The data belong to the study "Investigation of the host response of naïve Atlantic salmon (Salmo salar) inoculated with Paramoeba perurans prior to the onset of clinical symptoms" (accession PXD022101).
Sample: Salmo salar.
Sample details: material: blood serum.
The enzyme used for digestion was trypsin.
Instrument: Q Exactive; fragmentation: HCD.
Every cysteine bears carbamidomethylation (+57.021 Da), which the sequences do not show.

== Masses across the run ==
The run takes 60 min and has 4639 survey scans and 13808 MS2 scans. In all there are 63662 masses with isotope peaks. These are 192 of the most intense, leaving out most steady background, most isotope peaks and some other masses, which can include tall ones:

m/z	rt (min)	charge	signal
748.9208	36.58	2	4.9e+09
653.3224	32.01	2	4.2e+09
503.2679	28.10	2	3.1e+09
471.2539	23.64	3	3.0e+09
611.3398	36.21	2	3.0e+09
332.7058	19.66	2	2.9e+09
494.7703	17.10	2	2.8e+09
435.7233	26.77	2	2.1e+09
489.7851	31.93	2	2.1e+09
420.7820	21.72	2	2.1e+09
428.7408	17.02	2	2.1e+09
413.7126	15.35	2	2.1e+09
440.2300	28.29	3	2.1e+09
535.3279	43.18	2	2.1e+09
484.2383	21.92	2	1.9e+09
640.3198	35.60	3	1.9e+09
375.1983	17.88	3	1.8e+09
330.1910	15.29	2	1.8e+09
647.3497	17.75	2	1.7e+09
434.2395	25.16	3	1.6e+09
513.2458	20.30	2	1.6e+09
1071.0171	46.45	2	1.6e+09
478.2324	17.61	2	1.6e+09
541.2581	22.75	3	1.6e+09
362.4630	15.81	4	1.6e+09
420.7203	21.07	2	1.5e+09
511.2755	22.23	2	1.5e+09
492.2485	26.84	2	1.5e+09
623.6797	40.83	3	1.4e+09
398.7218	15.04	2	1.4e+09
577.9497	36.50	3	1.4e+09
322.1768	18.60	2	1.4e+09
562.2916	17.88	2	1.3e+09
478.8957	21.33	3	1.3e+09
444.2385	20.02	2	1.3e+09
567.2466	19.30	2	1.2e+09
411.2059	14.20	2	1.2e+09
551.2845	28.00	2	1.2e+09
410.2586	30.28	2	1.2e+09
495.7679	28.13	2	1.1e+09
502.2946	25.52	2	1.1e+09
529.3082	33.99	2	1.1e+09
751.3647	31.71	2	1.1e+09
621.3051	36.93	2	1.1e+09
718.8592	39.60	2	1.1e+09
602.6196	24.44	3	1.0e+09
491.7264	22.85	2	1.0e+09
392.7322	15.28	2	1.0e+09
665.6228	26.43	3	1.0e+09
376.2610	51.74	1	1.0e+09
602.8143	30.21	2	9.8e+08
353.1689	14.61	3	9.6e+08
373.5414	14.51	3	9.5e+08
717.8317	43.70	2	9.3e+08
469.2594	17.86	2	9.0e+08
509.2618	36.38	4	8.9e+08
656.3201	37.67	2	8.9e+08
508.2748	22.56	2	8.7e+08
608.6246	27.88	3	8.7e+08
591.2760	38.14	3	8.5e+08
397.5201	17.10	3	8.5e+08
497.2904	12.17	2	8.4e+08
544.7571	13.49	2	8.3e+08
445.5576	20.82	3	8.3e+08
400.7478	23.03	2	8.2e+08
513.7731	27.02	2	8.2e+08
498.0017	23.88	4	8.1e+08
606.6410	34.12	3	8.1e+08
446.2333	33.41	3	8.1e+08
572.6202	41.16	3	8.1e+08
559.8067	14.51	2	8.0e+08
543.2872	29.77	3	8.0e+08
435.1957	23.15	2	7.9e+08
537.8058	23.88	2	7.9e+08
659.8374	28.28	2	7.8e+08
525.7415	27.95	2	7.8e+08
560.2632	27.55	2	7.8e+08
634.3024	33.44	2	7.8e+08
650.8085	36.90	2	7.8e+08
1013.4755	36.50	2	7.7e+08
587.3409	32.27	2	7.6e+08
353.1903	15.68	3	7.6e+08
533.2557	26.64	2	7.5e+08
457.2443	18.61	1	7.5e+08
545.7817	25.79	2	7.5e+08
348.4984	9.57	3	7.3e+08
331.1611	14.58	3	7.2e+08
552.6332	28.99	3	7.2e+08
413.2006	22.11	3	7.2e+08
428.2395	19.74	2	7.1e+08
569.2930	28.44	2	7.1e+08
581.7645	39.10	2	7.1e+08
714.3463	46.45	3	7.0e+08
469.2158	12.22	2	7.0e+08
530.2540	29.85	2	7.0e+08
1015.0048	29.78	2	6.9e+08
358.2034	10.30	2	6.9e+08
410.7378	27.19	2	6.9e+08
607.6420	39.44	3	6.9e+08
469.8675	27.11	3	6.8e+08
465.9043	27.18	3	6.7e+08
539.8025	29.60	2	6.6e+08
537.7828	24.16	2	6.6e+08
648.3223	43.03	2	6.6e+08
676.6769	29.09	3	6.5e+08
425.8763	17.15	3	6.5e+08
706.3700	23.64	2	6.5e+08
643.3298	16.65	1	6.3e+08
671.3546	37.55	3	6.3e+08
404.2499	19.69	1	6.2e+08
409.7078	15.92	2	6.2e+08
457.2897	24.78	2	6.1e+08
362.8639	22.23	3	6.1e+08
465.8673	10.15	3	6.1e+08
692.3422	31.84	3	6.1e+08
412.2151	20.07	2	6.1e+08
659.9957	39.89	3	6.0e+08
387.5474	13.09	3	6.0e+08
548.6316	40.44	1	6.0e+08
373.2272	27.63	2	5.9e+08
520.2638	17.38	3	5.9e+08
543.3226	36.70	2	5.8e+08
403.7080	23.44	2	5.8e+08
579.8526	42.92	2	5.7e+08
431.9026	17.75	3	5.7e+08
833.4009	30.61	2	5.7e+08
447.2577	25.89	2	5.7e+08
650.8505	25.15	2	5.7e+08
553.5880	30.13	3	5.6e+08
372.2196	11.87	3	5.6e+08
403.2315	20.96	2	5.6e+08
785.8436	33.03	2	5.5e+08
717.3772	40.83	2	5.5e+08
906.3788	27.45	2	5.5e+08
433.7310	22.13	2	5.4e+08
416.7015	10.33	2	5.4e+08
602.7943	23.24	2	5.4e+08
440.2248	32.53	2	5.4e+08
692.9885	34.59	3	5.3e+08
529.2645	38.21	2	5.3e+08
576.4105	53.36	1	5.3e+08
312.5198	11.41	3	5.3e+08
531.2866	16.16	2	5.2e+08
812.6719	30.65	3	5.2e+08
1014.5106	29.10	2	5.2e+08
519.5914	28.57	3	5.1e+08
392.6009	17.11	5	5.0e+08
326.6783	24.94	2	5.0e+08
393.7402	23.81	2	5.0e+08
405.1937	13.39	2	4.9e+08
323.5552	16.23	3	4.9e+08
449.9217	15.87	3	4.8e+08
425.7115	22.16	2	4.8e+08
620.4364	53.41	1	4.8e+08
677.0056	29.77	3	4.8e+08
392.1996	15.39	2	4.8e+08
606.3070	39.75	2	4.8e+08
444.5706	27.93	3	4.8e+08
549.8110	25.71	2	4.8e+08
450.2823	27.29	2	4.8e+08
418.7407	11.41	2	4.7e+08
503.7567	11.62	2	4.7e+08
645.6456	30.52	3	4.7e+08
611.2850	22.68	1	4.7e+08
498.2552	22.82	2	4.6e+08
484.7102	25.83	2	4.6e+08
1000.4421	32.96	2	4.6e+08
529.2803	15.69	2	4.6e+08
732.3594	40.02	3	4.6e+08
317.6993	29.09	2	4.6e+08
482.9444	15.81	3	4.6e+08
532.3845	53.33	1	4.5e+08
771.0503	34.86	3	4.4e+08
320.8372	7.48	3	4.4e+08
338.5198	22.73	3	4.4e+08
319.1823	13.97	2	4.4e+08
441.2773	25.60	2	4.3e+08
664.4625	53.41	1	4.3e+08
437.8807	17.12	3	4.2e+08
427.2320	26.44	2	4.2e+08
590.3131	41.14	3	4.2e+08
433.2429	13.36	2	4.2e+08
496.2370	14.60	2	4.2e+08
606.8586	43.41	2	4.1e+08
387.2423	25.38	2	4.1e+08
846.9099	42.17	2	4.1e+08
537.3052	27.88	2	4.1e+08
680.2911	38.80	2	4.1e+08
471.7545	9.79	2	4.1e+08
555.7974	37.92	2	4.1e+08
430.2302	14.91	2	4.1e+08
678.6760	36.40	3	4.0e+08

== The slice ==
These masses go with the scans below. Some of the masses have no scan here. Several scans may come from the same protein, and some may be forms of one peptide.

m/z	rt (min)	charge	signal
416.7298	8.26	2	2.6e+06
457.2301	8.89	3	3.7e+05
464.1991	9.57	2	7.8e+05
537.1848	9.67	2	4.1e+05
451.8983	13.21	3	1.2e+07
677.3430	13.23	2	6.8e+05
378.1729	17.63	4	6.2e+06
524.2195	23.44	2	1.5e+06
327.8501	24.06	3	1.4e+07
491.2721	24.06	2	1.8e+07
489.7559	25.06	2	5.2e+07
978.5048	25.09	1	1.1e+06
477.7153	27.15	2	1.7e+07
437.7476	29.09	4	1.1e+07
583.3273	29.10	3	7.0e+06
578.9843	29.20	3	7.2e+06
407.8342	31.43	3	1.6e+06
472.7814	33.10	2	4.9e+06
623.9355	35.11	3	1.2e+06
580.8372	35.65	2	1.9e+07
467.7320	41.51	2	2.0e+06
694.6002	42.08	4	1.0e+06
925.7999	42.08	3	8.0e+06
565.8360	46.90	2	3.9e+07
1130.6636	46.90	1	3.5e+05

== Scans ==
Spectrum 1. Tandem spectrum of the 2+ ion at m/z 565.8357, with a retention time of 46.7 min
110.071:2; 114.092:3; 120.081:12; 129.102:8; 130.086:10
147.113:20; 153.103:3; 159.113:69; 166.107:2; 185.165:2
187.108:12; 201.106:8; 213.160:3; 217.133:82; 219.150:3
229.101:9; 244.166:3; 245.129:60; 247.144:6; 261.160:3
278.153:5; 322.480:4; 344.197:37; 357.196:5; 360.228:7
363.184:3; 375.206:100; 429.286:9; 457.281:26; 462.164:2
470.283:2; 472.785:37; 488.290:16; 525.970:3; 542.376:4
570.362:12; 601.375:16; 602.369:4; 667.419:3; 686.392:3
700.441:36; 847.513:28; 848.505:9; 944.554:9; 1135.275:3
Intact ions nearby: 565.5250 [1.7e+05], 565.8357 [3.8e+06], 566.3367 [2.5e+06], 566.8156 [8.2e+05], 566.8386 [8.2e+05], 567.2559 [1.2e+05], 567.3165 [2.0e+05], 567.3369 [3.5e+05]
Fragment matches: y1 at 147.113; y2 at 278.153; y3 at 375.206; y4 at 488.290; y5 at 601.375; y6 at 700.441; y7 at 847.513; y8^2 at 472.785; b2 at 187.108; y1-18 at 129.102; y1-17 at 130.086; y3-18 at 357.196; y4-18 at 470.283; a2 at 159.113; internal VI-28 at 185.165; internal PM-28 at 201.106; internal VI at 213.160; internal PF-28 at 217.133; internal FV-28 at 219.150; internal PM at 229.101; internal PF at 245.129; internal FV at 247.144; internal VPF at 344.197; internal FVI at 360.228; internal PFVI at 457.281; internal PFVII at 570.362; internal PFVIIP at 667.419; immonium F at 120.081
Putative IDs:
- SVPFVIIPMK - high, 99%

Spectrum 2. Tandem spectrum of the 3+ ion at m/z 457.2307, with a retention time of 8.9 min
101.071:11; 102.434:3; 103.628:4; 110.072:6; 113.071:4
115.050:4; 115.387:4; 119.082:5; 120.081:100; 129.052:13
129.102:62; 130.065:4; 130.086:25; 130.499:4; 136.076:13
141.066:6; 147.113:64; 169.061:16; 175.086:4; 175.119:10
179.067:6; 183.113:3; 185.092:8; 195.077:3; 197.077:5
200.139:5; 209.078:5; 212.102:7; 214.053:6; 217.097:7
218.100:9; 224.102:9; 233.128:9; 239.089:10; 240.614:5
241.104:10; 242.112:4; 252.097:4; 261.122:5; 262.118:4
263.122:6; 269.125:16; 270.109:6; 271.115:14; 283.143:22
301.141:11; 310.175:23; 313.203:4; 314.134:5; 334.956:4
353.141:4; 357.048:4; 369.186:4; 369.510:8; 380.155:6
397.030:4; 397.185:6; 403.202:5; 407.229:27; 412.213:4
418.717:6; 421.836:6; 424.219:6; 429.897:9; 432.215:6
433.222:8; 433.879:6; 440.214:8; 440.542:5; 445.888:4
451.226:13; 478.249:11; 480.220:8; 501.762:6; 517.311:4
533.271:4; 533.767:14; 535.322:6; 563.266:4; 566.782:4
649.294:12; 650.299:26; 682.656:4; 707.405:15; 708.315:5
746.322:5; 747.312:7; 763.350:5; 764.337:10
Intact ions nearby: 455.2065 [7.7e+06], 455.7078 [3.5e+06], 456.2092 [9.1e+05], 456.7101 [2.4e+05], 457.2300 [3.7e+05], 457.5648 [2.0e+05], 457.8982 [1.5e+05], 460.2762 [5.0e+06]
Fragment matches: y1 at 147.113; y2 at 310.175; y3 at 407.229; y4 at 535.322; y6 at 707.405; y8^2 at 478.249; y1-18 at 129.102; y1-17 at 130.086; y4-18 at 517.311; y7-18^2 at 418.717; y9-18^2 at 533.271; y9-17^2 at 533.767; b2-17 at 169.061; b3-18 at 269.125; b3-17 at 270.109; b4-18 at 397.185; b7-18 at 746.322; a1 at 101.071; parent-18^3 at 451.226; immonium Y at 136.076
Putative IDs:
- QGTQTM(+15.99)TAKPYK - high, 99%

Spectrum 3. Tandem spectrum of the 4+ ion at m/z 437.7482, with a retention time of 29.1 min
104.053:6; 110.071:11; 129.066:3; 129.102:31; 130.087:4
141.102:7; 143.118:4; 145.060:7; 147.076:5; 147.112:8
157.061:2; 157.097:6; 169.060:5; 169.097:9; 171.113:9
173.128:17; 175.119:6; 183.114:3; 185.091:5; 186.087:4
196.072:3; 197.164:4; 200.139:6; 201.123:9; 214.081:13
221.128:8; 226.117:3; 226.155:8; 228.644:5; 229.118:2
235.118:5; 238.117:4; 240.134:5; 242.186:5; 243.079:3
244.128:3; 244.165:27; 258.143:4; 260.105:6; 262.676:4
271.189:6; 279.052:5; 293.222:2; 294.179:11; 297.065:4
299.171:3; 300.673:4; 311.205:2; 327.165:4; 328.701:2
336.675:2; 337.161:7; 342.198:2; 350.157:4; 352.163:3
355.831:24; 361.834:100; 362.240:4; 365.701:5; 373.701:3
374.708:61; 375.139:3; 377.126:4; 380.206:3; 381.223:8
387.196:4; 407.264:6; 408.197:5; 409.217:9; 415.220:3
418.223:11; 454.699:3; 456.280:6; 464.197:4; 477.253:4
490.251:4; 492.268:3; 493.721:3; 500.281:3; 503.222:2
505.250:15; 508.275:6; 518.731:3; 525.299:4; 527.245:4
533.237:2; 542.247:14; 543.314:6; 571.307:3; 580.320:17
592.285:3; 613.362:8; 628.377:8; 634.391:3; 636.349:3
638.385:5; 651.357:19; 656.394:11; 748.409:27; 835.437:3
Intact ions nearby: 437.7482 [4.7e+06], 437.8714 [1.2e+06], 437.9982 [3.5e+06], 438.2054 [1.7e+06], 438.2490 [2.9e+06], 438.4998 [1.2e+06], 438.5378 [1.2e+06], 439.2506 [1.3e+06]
Fragment matches: y1 at 147.112; y2 at 244.165; y3 at 381.223; y5 at 580.320; y6 at 651.357; y7 at 748.409; y7^2 at 374.708; y8 at 835.437; y8^2 at 418.223; y10^2 at 490.251; y10^3 at 327.165; b2 at 242.186; b4 at 456.280; b4^2 at 228.644; b6 at 656.394; b6^2 at 328.701; y1-18 at 129.102; y1-17 at 130.087; y2-18 at 226.155; y8-18^2 at 409.217; b6-18 at 638.385; b10-17^2 at 492.268; internal PAA at 240.134; internal SLG at 258.143; internal AQH at 337.161; internal AAQH at 408.197; internal VDLS at 415.220; internal PAAQH at 505.250; immonium H at 110.071
Putative IDs:
- LKVDLSLGSSPAAQHPK - high, 98%

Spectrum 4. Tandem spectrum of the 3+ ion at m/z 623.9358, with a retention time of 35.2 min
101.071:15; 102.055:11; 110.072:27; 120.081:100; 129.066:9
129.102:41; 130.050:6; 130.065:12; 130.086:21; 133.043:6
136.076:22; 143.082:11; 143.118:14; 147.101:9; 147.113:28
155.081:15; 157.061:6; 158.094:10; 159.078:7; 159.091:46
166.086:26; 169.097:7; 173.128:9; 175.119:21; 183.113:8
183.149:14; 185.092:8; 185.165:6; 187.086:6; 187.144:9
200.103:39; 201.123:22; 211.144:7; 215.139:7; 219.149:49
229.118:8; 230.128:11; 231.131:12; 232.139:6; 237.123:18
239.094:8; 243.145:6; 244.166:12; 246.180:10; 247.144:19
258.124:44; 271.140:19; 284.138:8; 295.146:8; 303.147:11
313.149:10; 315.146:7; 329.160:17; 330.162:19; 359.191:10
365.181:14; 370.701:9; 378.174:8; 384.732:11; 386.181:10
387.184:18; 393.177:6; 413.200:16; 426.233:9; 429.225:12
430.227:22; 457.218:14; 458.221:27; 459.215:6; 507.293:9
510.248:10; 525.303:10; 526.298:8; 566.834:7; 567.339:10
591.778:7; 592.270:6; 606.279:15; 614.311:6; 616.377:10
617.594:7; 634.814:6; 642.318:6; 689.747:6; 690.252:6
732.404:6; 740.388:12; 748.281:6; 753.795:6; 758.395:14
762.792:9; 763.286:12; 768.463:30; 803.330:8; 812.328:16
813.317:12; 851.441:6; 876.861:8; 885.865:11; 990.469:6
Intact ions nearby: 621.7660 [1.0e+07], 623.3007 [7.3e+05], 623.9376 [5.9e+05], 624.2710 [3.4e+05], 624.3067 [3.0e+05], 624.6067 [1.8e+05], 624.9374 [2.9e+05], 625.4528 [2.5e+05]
Fragment matches: y1 at 147.113; y2 at 246.180; y4 at 507.293; y13^2 at 762.792; y14^2 at 812.328; y15^2 at 885.865; b2 at 247.144; y1-18 at 129.102; y1-17 at 130.086; y7-18 at 813.317; y13-18^2 at 753.795; y14-18^2 at 803.330; y15-18^2 at 876.861; a2 at 219.149; immonium Q at 101.071; immonium E at 102.055; immonium F at 120.081; immonium Y at 136.076
Putative IDs:
- VFVEAQDYSGNDFNVK plus a calcium ion in place of two protons (+37.947 Da), site not determined - low, 40%

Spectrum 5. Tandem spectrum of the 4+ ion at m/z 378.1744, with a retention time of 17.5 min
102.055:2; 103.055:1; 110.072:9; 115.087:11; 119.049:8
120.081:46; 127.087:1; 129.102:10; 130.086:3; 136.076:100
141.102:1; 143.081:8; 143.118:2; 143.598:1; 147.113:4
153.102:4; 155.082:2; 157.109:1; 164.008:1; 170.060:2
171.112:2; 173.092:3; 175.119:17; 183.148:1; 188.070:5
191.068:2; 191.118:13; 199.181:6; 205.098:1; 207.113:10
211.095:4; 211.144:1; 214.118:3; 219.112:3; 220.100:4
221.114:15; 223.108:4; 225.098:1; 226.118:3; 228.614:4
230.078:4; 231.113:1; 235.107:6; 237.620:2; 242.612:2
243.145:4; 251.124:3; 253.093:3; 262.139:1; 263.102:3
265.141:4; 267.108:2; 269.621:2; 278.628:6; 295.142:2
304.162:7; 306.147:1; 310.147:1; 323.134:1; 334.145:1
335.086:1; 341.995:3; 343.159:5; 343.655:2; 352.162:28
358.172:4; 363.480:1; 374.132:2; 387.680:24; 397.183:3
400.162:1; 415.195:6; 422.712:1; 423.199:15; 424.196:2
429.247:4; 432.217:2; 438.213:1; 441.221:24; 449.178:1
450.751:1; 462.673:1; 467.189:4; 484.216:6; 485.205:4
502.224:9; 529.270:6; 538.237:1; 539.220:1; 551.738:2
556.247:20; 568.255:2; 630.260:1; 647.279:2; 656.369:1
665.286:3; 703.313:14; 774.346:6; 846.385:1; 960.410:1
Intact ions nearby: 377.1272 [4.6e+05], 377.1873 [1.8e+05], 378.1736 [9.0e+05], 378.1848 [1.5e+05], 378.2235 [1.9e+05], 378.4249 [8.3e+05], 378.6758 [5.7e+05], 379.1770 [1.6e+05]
Fragment matches: y1 at 175.119; y2 at 304.162; y3 at 441.221; y3^2 at 221.114; y4 at 556.247; y4^2 at 278.628; y5 at 703.313; y5^2 at 352.162; y5^3 at 235.107; y6 at 774.346; y6^2 at 387.680; y7^2 at 423.199; b2 at 243.145; b3 at 358.172; b4 at 415.195; b5 at 502.224; b6 at 665.286; y1-18 at 157.109; y3-17 at 424.196; y4-18 at 538.237; y4-17 at 539.220; y4-18^2 at 269.621; y5-18^2 at 343.159; b2-17 at 226.118; b4-18 at 397.183; b5-18 at 484.216; b5-18^2 at 242.612; b6-18 at 647.279; internal AA-28 at 115.087; internal AA at 143.081; internal AF-28 at 191.118; internal AF at 219.112; internal DH-28 at 225.098; internal ND at 230.078; internal DH at 253.093; internal FD at 263.102; internal HE at 267.108; internal YAA at 306.147; internal NDGS at 374.132; internal FDH at 400.162; immonium E at 102.055; immonium H at 110.072; immonium F at 120.081; immonium Y at 136.076
Putative IDs:
- KNDGSYAAFDHER - high, 99%

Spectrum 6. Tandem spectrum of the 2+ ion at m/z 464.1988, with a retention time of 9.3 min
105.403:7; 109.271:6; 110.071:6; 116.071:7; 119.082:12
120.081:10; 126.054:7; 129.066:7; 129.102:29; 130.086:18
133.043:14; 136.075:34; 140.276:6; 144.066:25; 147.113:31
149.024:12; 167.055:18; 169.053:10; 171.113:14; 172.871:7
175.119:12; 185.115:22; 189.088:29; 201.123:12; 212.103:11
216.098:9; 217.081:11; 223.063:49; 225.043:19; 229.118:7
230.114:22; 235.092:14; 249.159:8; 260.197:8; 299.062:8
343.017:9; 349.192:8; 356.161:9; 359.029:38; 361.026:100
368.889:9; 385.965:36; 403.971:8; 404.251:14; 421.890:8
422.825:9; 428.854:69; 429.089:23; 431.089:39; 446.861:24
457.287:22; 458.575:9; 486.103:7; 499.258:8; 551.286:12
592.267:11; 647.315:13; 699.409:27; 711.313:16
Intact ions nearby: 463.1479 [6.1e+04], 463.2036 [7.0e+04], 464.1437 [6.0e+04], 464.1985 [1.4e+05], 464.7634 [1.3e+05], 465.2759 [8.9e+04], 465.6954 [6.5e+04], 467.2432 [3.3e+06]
Fragment matches: y1 at 147.113; y2 at 260.197; y4 at 404.251; y5 at 551.286; y6 at 711.313; y6^2 at 356.161; b2 at 217.081; y1-18 at 129.102; y1-17 at 130.086; y6-64 at 647.315; a2 at 189.088; immonium C(cam) at 133.043
Putative IDs:
- DTCM(+15.99)GSLK - fairly high, 90%

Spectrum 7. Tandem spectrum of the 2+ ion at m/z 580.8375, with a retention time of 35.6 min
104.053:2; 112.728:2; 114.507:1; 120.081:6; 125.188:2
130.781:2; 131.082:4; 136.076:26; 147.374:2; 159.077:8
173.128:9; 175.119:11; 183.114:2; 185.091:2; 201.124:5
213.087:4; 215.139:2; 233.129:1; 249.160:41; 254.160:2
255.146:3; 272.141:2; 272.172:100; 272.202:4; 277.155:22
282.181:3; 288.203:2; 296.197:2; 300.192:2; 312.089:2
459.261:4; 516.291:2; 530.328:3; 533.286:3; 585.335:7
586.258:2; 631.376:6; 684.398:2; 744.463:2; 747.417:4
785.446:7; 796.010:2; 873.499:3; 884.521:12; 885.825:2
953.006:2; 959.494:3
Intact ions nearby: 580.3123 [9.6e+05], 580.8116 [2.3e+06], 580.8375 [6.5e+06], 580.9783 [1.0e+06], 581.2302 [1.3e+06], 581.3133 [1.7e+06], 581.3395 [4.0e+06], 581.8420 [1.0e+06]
Fragment matches: y1 at 175.119; y2 at 272.172; y5 at 585.335; y6 at 684.398; y7 at 785.446; y8 at 884.521; b2 at 277.155; y2-18 at 254.160; y2-17 at 255.146; b4-18 at 459.261; a2 at 249.160; internal VT-28 at 173.128; internal VT-18 at 183.114; internal DP-28 at 185.091; internal VT at 201.124; internal DP at 213.087; internal VTV-18 at 282.181; internal VTV at 300.192; immonium Y at 136.076
Putative IDs:
- YIVTVVVDPR - high, 99%

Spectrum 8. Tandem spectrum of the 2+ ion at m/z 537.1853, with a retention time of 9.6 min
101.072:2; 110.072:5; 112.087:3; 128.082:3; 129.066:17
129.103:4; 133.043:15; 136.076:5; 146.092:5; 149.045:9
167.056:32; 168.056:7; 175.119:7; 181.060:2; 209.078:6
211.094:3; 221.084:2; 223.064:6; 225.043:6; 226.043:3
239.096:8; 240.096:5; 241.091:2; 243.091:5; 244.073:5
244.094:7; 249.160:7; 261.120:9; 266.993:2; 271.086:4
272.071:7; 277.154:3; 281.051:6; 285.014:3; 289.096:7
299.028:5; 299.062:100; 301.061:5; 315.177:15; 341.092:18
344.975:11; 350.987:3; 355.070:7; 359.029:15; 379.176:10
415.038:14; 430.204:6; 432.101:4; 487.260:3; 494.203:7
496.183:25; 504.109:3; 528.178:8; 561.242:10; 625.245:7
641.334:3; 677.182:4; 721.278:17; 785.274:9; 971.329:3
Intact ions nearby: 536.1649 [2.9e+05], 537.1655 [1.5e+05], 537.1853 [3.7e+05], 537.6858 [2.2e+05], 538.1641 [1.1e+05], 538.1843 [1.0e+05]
Fragment matches: y1 at 175.119; y3 at 379.176; y4 at 494.203; y5 at 625.245; y6 at 785.274; b2 at 289.096; y3-64 at 315.177; y4-64 at 430.204; y5-64 at 561.242; y6-64 at 721.278; b2-18 at 271.086; b2-17 at 272.071; b3-17 at 432.101; b5-18 at 677.182; a1 at 101.072; parent-18^2 at 528.178; immonium R-17 at 112.087; immonium C(cam) at 133.043
Putative IDs:
- QCCMDGM(+15.99)R - high, 99%

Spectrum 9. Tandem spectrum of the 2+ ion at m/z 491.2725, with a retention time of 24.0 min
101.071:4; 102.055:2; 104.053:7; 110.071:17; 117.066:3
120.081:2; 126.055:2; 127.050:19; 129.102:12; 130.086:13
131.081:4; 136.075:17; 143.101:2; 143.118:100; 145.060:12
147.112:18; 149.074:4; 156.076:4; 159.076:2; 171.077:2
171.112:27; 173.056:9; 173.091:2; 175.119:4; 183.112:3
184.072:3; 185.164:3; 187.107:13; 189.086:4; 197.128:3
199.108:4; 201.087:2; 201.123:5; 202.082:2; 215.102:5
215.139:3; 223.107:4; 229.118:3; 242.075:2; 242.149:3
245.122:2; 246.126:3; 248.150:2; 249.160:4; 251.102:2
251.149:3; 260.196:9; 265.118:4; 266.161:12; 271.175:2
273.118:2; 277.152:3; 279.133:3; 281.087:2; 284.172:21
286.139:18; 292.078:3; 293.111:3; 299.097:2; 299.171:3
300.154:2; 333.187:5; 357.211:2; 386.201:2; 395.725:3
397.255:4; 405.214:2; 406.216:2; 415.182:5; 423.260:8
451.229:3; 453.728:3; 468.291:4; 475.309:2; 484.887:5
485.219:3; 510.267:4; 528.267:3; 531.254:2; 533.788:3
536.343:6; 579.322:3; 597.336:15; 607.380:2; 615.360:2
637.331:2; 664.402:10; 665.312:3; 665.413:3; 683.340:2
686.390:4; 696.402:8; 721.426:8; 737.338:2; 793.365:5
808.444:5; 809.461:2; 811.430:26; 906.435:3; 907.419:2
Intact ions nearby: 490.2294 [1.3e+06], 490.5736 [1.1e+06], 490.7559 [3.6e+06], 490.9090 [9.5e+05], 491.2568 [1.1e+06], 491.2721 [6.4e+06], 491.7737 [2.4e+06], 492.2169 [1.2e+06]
Fragment matches: y1 at 147.112; y2 at 284.172; y3 at 397.255; y4 at 468.291; y5 at 597.336; y5^2 at 299.171; y6 at 696.402; y7 at 811.430; y7^2 at 406.216; b2 at 171.112; b3 at 286.139; y1-18 at 129.102; y1-17 at 130.086; y2-18 at 266.161; y5-18 at 579.322; a2 at 143.118; internal EA-28 at 173.091; internal DV-28 at 187.107; internal EA at 201.087; internal ID-28 at 201.123; internal DV at 215.102; internal ID at 229.118; internal LH at 251.149; internal VEA at 300.154; internal DVEA at 415.182; internal EALH at 451.229; immonium E at 102.055; immonium H at 110.071
Putative IDs:
- GIDVEALHK - high, 99%
Probably mixed in: GDSGGALYLK [z=2] - b2 at 173.056; y2 at 260.196; y3 at 423.260; y4 at 536.343; y5 at 607.380; y6 at 664.402; y7 at 721.426

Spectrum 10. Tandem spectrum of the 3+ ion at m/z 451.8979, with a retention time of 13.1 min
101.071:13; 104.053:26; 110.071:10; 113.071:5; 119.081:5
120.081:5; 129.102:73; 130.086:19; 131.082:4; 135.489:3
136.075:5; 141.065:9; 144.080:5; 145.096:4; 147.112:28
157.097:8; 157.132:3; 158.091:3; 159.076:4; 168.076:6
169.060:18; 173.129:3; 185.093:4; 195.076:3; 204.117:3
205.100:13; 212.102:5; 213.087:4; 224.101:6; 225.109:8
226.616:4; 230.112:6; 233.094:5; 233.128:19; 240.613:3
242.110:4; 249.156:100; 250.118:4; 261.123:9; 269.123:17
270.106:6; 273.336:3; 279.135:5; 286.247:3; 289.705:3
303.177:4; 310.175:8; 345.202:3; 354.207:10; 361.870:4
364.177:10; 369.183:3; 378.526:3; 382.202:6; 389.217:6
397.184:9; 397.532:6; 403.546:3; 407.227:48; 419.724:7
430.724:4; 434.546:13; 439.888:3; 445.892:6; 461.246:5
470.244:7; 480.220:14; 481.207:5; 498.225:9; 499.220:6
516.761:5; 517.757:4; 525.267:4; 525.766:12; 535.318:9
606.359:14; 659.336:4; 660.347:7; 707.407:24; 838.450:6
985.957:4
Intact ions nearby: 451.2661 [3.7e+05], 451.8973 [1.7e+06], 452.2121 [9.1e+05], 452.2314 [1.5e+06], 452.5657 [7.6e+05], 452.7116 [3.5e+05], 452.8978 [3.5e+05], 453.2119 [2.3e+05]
Relative to scan 2, this peptide measures about 16.00 Da lighter. Shared peaks include that scan's y1, y2, y3, y4 and y6.
Fragment matches: y1 at 147.112; y2 at 310.175; y3 at 407.227; y3^2 at 204.117; y4 at 535.318; y5 at 606.359; y6 at 707.407; y6^2 at 354.207; y7 at 838.450; y7^2 at 419.724; y1-18 at 129.102; y1-17 at 130.086; y3-18 at 389.217; y6-18^2 at 345.202; y8-18^2 at 461.246; y9-17^2 at 525.766; b2-18 at 168.076; b2-17 at 169.060; b3-18 at 269.123; b3-17 at 270.106; b4-18 at 397.184; b5-18 at 498.225; a1 at 101.071; a2 at 158.091; parent-18^3 at 445.892; internal GT-28 at 131.082; internal GT-18 at 141.065; internal GT at 159.076; internal TM-28 at 205.100; internal TQ-18 at 212.102; internal TQ at 230.112; internal TM at 233.094; internal PY-28 at 233.128; internal PY at 261.123; immonium M at 104.053; immonium Y at 136.075
Putative IDs:
- QGTQTMTAKPYK - high, 99%

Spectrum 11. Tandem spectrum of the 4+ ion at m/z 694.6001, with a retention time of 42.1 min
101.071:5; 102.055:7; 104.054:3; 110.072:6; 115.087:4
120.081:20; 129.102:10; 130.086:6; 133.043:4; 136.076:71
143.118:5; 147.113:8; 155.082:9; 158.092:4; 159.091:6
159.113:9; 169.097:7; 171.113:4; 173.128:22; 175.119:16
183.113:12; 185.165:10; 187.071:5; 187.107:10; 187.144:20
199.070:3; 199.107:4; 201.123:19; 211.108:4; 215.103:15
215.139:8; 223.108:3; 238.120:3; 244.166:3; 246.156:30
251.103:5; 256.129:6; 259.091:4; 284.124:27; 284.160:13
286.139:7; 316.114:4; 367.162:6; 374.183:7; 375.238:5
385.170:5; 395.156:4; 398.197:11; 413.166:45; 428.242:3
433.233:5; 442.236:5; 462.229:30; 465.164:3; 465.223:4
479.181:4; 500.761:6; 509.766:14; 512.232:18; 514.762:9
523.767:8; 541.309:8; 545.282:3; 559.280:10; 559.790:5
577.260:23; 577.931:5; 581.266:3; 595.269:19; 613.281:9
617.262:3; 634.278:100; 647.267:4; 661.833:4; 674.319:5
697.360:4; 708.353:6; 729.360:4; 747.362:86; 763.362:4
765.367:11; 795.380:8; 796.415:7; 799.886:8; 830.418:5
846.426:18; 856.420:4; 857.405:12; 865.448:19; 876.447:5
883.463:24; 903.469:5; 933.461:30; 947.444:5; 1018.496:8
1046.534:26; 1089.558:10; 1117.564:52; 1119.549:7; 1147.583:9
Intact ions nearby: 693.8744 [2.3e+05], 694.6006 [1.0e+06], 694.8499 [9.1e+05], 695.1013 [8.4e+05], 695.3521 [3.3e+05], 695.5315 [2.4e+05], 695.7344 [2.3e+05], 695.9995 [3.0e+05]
Fragment matches: y1 at 175.119; y2 at 246.156; y4 at 462.229; y5 at 577.260; y6 at 634.278; y7 at 747.362; y7^2 at 374.183; y8 at 846.426; y9 at 933.461; y11 at 1147.583; b2 at 215.103; b3 at 286.139; b5 at 541.309; b9 at 883.463; b9^2 at 442.236; b10 at 1046.534; b10^2 at 523.767; b11 at 1117.564; b11^2 at 559.280; b15^2 at 765.367; y1-17 at 158.092; y4-17^2 at 223.108; y7-18 at 729.360; b9-18^2 at 433.233; b10-18^2 at 514.762; b17-18^2 at 856.420; a2 at 187.107; internal AV-28 at 143.118; internal PG at 155.082; internal AP at 169.097; internal AV at 171.113; internal VT-28 at 173.128; internal VT-18 at 183.113; internal DA at 187.071; internal TL-28 at 187.144; internal VT at 201.123; internal TL at 215.139; internal PSA-18 at 238.120; internal SY at 251.103; internal PSA at 256.129; internal EE at 259.091; internal PGE at 284.124; internal GEE at 316.114; internal PGEE at 413.166; internal PGEEV at 512.232; internal PGEEVT at 613.281; immonium E at 102.055; immonium Y at 136.076
Putative IDs:
- VDAVRPSASYAPGEEVTLSVIGDSEAR - high, 99%

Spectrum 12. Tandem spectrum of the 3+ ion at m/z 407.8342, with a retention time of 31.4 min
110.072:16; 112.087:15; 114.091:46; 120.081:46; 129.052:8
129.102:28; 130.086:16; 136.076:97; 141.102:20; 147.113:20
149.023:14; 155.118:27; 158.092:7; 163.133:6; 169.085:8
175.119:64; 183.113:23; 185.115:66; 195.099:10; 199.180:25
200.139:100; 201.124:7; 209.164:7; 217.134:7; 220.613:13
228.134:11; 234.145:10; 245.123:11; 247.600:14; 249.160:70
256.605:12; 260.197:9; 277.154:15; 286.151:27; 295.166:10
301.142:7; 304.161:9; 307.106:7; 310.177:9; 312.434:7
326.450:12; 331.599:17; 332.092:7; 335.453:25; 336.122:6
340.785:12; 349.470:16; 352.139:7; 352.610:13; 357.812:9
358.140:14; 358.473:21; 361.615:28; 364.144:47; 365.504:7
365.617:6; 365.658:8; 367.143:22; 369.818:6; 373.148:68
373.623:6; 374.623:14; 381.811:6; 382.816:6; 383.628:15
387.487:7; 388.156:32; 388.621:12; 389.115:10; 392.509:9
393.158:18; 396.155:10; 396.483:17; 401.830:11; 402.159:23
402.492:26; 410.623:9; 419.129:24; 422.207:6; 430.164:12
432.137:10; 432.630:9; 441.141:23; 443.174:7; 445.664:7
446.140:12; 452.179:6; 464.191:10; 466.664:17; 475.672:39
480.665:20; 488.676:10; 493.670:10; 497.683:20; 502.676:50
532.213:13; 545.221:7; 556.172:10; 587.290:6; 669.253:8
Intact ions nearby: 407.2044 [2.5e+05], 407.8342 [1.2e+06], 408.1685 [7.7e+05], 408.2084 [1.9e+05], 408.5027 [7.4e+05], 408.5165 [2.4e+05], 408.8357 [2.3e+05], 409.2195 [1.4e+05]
Fragment matches: y1 at 175.119; y2 at 304.161; y3 at 464.191; y6^2 at 441.141; y7^2 at 497.683; y8^3 at 369.818; b2 at 228.134; y1-17 at 158.092; y2-18 at 286.151; y6-18^2 at 432.137; y6-17^2 at 432.630; y7-18^2 at 488.676; y8-18^2 at 545.221; a2 at 200.139; parent-18^3 at 401.830; parent-17^3 at 402.159; immonium R-17 at 112.087; immonium Y at 136.076; parent-17^3 isotope at 402.492
Putative IDs:
- NILDYTCER, carrying a calcium ion in place of two protons (+37.947 Da) at an undetermined site - low, 40%

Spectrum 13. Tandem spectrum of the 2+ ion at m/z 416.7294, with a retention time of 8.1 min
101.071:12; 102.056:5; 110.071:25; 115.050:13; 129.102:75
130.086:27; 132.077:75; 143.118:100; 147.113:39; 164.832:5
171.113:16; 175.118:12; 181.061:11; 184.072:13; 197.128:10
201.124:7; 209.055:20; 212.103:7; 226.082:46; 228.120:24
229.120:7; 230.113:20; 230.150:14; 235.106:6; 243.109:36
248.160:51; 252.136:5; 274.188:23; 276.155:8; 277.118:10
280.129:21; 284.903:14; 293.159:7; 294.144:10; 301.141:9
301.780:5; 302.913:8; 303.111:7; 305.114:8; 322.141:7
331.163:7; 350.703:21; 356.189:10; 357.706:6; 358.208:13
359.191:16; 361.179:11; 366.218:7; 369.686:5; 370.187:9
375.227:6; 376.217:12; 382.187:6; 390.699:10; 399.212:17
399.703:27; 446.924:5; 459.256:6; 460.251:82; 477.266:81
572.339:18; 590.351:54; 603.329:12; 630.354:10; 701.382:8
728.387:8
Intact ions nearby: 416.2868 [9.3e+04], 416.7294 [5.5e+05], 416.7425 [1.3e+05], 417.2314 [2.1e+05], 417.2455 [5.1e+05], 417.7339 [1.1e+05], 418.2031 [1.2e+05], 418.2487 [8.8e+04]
Fragment matches: y1 at 147.113; y2 at 248.160; y3 at 376.217; y4 at 477.266; y5 at 590.351; b2 at 243.109; b3 at 356.189; y1-18 at 129.102; y1-17 at 130.086; y2-18 at 230.150; y3-18 at 358.208; y3-17 at 359.191; y4-18 at 459.256; y5-18 at 572.339; y6-17 at 701.382; y6-18^2 at 350.703; b2-17 at 226.082; internal TQT at 331.163; immonium Q at 101.071
Putative IDs:
- NQLTQTK - high, 99%

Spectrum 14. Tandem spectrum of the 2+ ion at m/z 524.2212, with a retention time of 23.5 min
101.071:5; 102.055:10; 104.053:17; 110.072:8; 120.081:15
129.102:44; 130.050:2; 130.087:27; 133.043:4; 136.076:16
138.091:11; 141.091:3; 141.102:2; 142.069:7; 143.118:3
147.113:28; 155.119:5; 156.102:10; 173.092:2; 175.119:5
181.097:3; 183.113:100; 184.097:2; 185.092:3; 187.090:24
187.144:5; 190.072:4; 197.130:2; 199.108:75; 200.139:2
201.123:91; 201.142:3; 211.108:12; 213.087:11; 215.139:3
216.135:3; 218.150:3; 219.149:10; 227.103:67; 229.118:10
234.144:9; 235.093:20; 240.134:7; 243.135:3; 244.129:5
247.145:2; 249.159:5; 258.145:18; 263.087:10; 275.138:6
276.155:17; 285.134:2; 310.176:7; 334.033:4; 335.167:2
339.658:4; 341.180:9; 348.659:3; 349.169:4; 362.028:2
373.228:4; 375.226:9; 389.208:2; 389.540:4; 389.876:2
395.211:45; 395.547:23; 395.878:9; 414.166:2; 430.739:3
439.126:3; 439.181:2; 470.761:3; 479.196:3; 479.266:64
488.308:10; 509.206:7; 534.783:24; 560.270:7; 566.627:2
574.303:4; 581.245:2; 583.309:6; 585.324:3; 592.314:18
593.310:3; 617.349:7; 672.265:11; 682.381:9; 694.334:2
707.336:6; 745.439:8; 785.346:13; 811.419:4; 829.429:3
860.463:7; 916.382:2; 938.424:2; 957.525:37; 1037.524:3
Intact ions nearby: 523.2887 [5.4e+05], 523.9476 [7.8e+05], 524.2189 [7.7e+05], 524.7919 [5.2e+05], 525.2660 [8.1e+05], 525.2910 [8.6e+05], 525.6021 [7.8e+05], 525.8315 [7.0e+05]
Fragment matches: y1 at 147.113; y2 at 234.144; y3 at 349.169; y4 at 509.206; y5 at 672.265; y6 at 785.346; y7 at 916.382; b2 at 263.087; y1-18 at 129.102; y1-17 at 130.087; y2-18 at 216.135; a2 at 235.093; immonium M at 104.053; immonium C(cam) at 133.043; immonium Y at 136.076
Putative IDs:
- MMIYCDSK - fairly high, 90%

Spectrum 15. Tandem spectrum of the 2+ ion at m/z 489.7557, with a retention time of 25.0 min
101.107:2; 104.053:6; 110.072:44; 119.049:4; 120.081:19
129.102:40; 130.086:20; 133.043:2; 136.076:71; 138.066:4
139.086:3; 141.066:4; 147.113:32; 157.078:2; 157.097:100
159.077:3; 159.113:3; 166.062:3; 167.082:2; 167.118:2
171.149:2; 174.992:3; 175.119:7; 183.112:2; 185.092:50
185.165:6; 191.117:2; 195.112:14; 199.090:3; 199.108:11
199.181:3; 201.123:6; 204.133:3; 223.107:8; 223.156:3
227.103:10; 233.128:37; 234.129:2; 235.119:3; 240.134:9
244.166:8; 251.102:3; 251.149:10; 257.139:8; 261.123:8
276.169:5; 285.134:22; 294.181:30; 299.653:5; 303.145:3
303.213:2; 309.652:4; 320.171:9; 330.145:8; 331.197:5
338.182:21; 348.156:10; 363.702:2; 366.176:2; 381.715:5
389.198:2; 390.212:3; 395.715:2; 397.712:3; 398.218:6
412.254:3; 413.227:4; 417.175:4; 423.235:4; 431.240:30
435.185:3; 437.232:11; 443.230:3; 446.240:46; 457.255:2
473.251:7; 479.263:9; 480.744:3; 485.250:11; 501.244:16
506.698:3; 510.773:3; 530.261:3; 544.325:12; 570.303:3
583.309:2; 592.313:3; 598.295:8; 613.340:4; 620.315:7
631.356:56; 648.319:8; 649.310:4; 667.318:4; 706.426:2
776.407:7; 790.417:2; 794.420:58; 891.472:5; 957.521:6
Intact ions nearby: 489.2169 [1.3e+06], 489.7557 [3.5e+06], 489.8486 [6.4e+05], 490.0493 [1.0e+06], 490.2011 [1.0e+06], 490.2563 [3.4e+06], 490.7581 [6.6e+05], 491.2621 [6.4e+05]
Fragment matches: y1 at 147.113; y2 at 294.181; y3 at 431.240; y4 at 544.325; y5 at 631.356; y6 at 794.420; y6^2 at 397.712; y7 at 891.472; y7^2 at 446.240; b2 at 185.092; b3 at 348.156; b4 at 435.185; y1-18 at 129.102; y1-17 at 130.086; y2-18 at 276.169; y3-18 at 413.227; y5-18 at 613.340; y6-18 at 776.407; y6-17^2 at 389.198; y7-18^2 at 437.232; b2-18 at 167.082; b3-18 at 330.145; b4-18 at 417.175; b5-18 at 530.261; b6-18 at 667.318; a2 at 157.097; internal SI-18 at 183.112; internal SI at 201.123; internal YS-28 at 223.107; internal IH-28 at 223.156; internal PY-28 at 233.128; internal YS at 251.102; internal IH at 251.149; internal HF-28 at 257.139; internal PY at 261.123; internal HF at 285.134; internal SIH-18 at 320.171; internal SIH at 338.182; internal IHF at 398.218; internal SIHF at 485.250; internal YSIH at 501.244; internal PYSIH at 598.295; immonium K at 101.107; immonium H at 110.072; immonium F at 120.081; immonium Y at 136.076
Putative IDs:
- SPYSIHFK - high, 99%

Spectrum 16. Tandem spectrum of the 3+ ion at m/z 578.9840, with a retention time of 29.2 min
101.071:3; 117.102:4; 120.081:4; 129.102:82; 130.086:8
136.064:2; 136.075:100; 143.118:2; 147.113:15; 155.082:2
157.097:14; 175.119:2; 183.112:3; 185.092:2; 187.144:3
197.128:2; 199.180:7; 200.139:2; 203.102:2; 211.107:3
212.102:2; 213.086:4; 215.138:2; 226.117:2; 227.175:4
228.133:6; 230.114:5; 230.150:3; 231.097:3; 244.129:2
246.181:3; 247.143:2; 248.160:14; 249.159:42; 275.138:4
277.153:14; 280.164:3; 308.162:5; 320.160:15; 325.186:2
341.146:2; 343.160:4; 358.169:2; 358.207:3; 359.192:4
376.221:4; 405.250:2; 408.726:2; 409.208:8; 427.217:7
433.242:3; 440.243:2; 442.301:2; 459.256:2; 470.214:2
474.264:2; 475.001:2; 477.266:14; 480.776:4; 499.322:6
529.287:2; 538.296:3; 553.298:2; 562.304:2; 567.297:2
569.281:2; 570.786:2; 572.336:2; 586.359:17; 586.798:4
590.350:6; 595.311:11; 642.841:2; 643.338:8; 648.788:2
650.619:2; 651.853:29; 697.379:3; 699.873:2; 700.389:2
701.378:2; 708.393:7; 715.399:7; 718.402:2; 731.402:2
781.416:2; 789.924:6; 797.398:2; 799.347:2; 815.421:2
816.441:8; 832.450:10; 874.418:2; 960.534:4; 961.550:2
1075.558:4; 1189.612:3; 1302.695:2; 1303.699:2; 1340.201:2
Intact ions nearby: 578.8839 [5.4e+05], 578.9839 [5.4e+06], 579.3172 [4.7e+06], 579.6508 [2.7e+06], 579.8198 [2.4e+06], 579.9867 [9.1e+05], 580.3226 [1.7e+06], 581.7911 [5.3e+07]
Relative to scan 13, this peptide measures about 902.49 Da heavier. The peaks in common include that scan's y1, y2, y3, y4 and y5.
Fragment matches: y1 at 147.113; y2 at 248.160; y3 at 376.221; y4 at 477.266; y5 at 590.350; y6 at 718.402; y7 at 832.450; y8 at 960.534; y8^2 at 480.776; y9^2 at 538.296; y10 at 1189.612; y10^2 at 595.311; y11 at 1302.695; y11^2 at 651.853; y12^2 at 708.393; y13^2 at 789.924; b2 at 157.097; b3 at 320.160; b4 at 433.242; y1-17 at 130.086; y2-18 at 230.150; y3-18 at 358.207; y3-17 at 359.192; y4-18 at 459.256; y5-18 at 572.336; y6-18 at 700.389; y6-17 at 701.378; y7-17 at 815.421; y9-18^2 at 529.287; y10-17^2 at 586.798; y11-18^2 at 642.841; y12-17^2 at 699.873; y13-17^2 at 781.416; b6-17 at 643.338; a2 at 129.102; a4 at 405.250; internal LT-28 at 187.144; internal LT-18 at 197.128; internal IL-28 at 199.180; internal LN-28 at 200.139; internal TQ-18 at 212.102; internal LT at 215.138; internal IL at 227.175; internal LN at 228.133; internal TQ at 230.114; internal DK at 244.129; internal YI-28 at 249.159; internal YI at 277.153; internal LND at 343.160; internal NDK at 358.169; immonium Q at 101.071; immonium Y at 136.075; y11 isotope at 1303.699
Putative IDs:
- GVYILNDKNQLTQTK - high, 99%

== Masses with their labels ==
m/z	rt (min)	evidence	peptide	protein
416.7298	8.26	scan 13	NQLTQTK	Complement C3 isoform X1 (A0A1S3L7F1)
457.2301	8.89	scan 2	QGTQTM(+15.99)TAKPYK	Complement C3 isoform X1 (A0A1S3L7F1)
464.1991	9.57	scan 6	DTCM(+15.99)GSLK	Complement C3 isoform X1 (A0A1S3L7F1)
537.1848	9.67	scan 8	QCCMDGM(+15.99)R	Complement C3 isoform X1 (A0A1S3L7F1)
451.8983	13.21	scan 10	QGTQTMTAKPYK	Complement C3 isoform X1 (A0A1S3L7F1)
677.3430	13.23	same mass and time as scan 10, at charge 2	QGTQTMTAKPYK	Complement C3 isoform X1 (A0A1S3L7F1)
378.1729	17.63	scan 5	KNDGSYAAFDHER	Complement C3 isoform X1 (A0A1S3L7F1)
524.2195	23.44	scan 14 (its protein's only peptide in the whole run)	MMIYCDSK	Collagen alpha-1(XXII) chain isoform X1 (A0A1S3M3L4) (rests on one peptide)
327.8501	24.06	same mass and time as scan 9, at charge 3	GIDVEALHK	Complement C3 isoform X1 (A0A1S3L7F1)
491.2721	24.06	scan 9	GIDVEALHK	Complement C3 isoform X1 (A0A1S3L7F1)
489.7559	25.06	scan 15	SPYSIHFK	Complement C3 isoform X1 (A0A1S3L7F1)
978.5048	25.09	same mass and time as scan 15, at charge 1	SPYSIHFK	Complement C3 isoform X1 (A0A1S3L7F1)
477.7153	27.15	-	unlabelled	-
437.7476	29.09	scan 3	LKVDLSLGSSPAAQHPK	Complement C3 isoform X1 (A0A1S3L7F1)
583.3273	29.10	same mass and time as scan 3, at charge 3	LKVDLSLGSSPAAQHPK	Complement C3 isoform X1 (A0A1S3L7F1)
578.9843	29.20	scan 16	GVYILNDKNQLTQTK	Complement C3 isoform X1 (A0A1S3L7F1)
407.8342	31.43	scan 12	NILDYTCER with a calcium ion in place of two protons (+37.947 Da); the site is not settled (only a guess)	Complement C3 isoform X1 (A0A1S3L7F1), if the peptide is right
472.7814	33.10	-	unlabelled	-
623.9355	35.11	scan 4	VFVEAQDYSGNDFNVK, carrying a calcium ion in place of two protons (+37.947 Da) at an undetermined site (only a guess)	Complement C3 isoform X1 (A0A1S3L7F1), if the peptide is right
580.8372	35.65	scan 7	YIVTVVVDPR	Complement C3 isoform X1 (A0A1S3L7F1)
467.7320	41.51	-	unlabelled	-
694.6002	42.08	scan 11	VDAVRPSASYAPGEEVTLSVIGDSEAR	Complement C3 isoform X1 (A0A1S3L7F1)
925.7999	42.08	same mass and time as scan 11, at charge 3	VDAVRPSASYAPGEEVTLSVIGDSEAR	Complement C3 isoform X1 (A0A1S3L7F1)
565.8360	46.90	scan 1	SVPFVIIPMK	Complement C3 isoform X1 (A0A1S3L7F1)
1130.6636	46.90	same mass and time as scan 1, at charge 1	SVPFVIIPMK	Complement C3 isoform X1 (A0A1S3L7F1)

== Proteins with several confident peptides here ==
- Scans 1, 2, 3, 5, 6, 7, 8, 9, 10, 11, 13, 15 and 16: 12 peptides of Complement C3 isoform X1 (LOC106564830, A0A1S3L7F1). These scans cover residues 348-355, 383-391, 434-445, 469-485, 551-585, 594-608, 684-691, 874-883, 887-896 and 1051-1063 of its 1652 residues. Scans 4 and 12 may belong here too.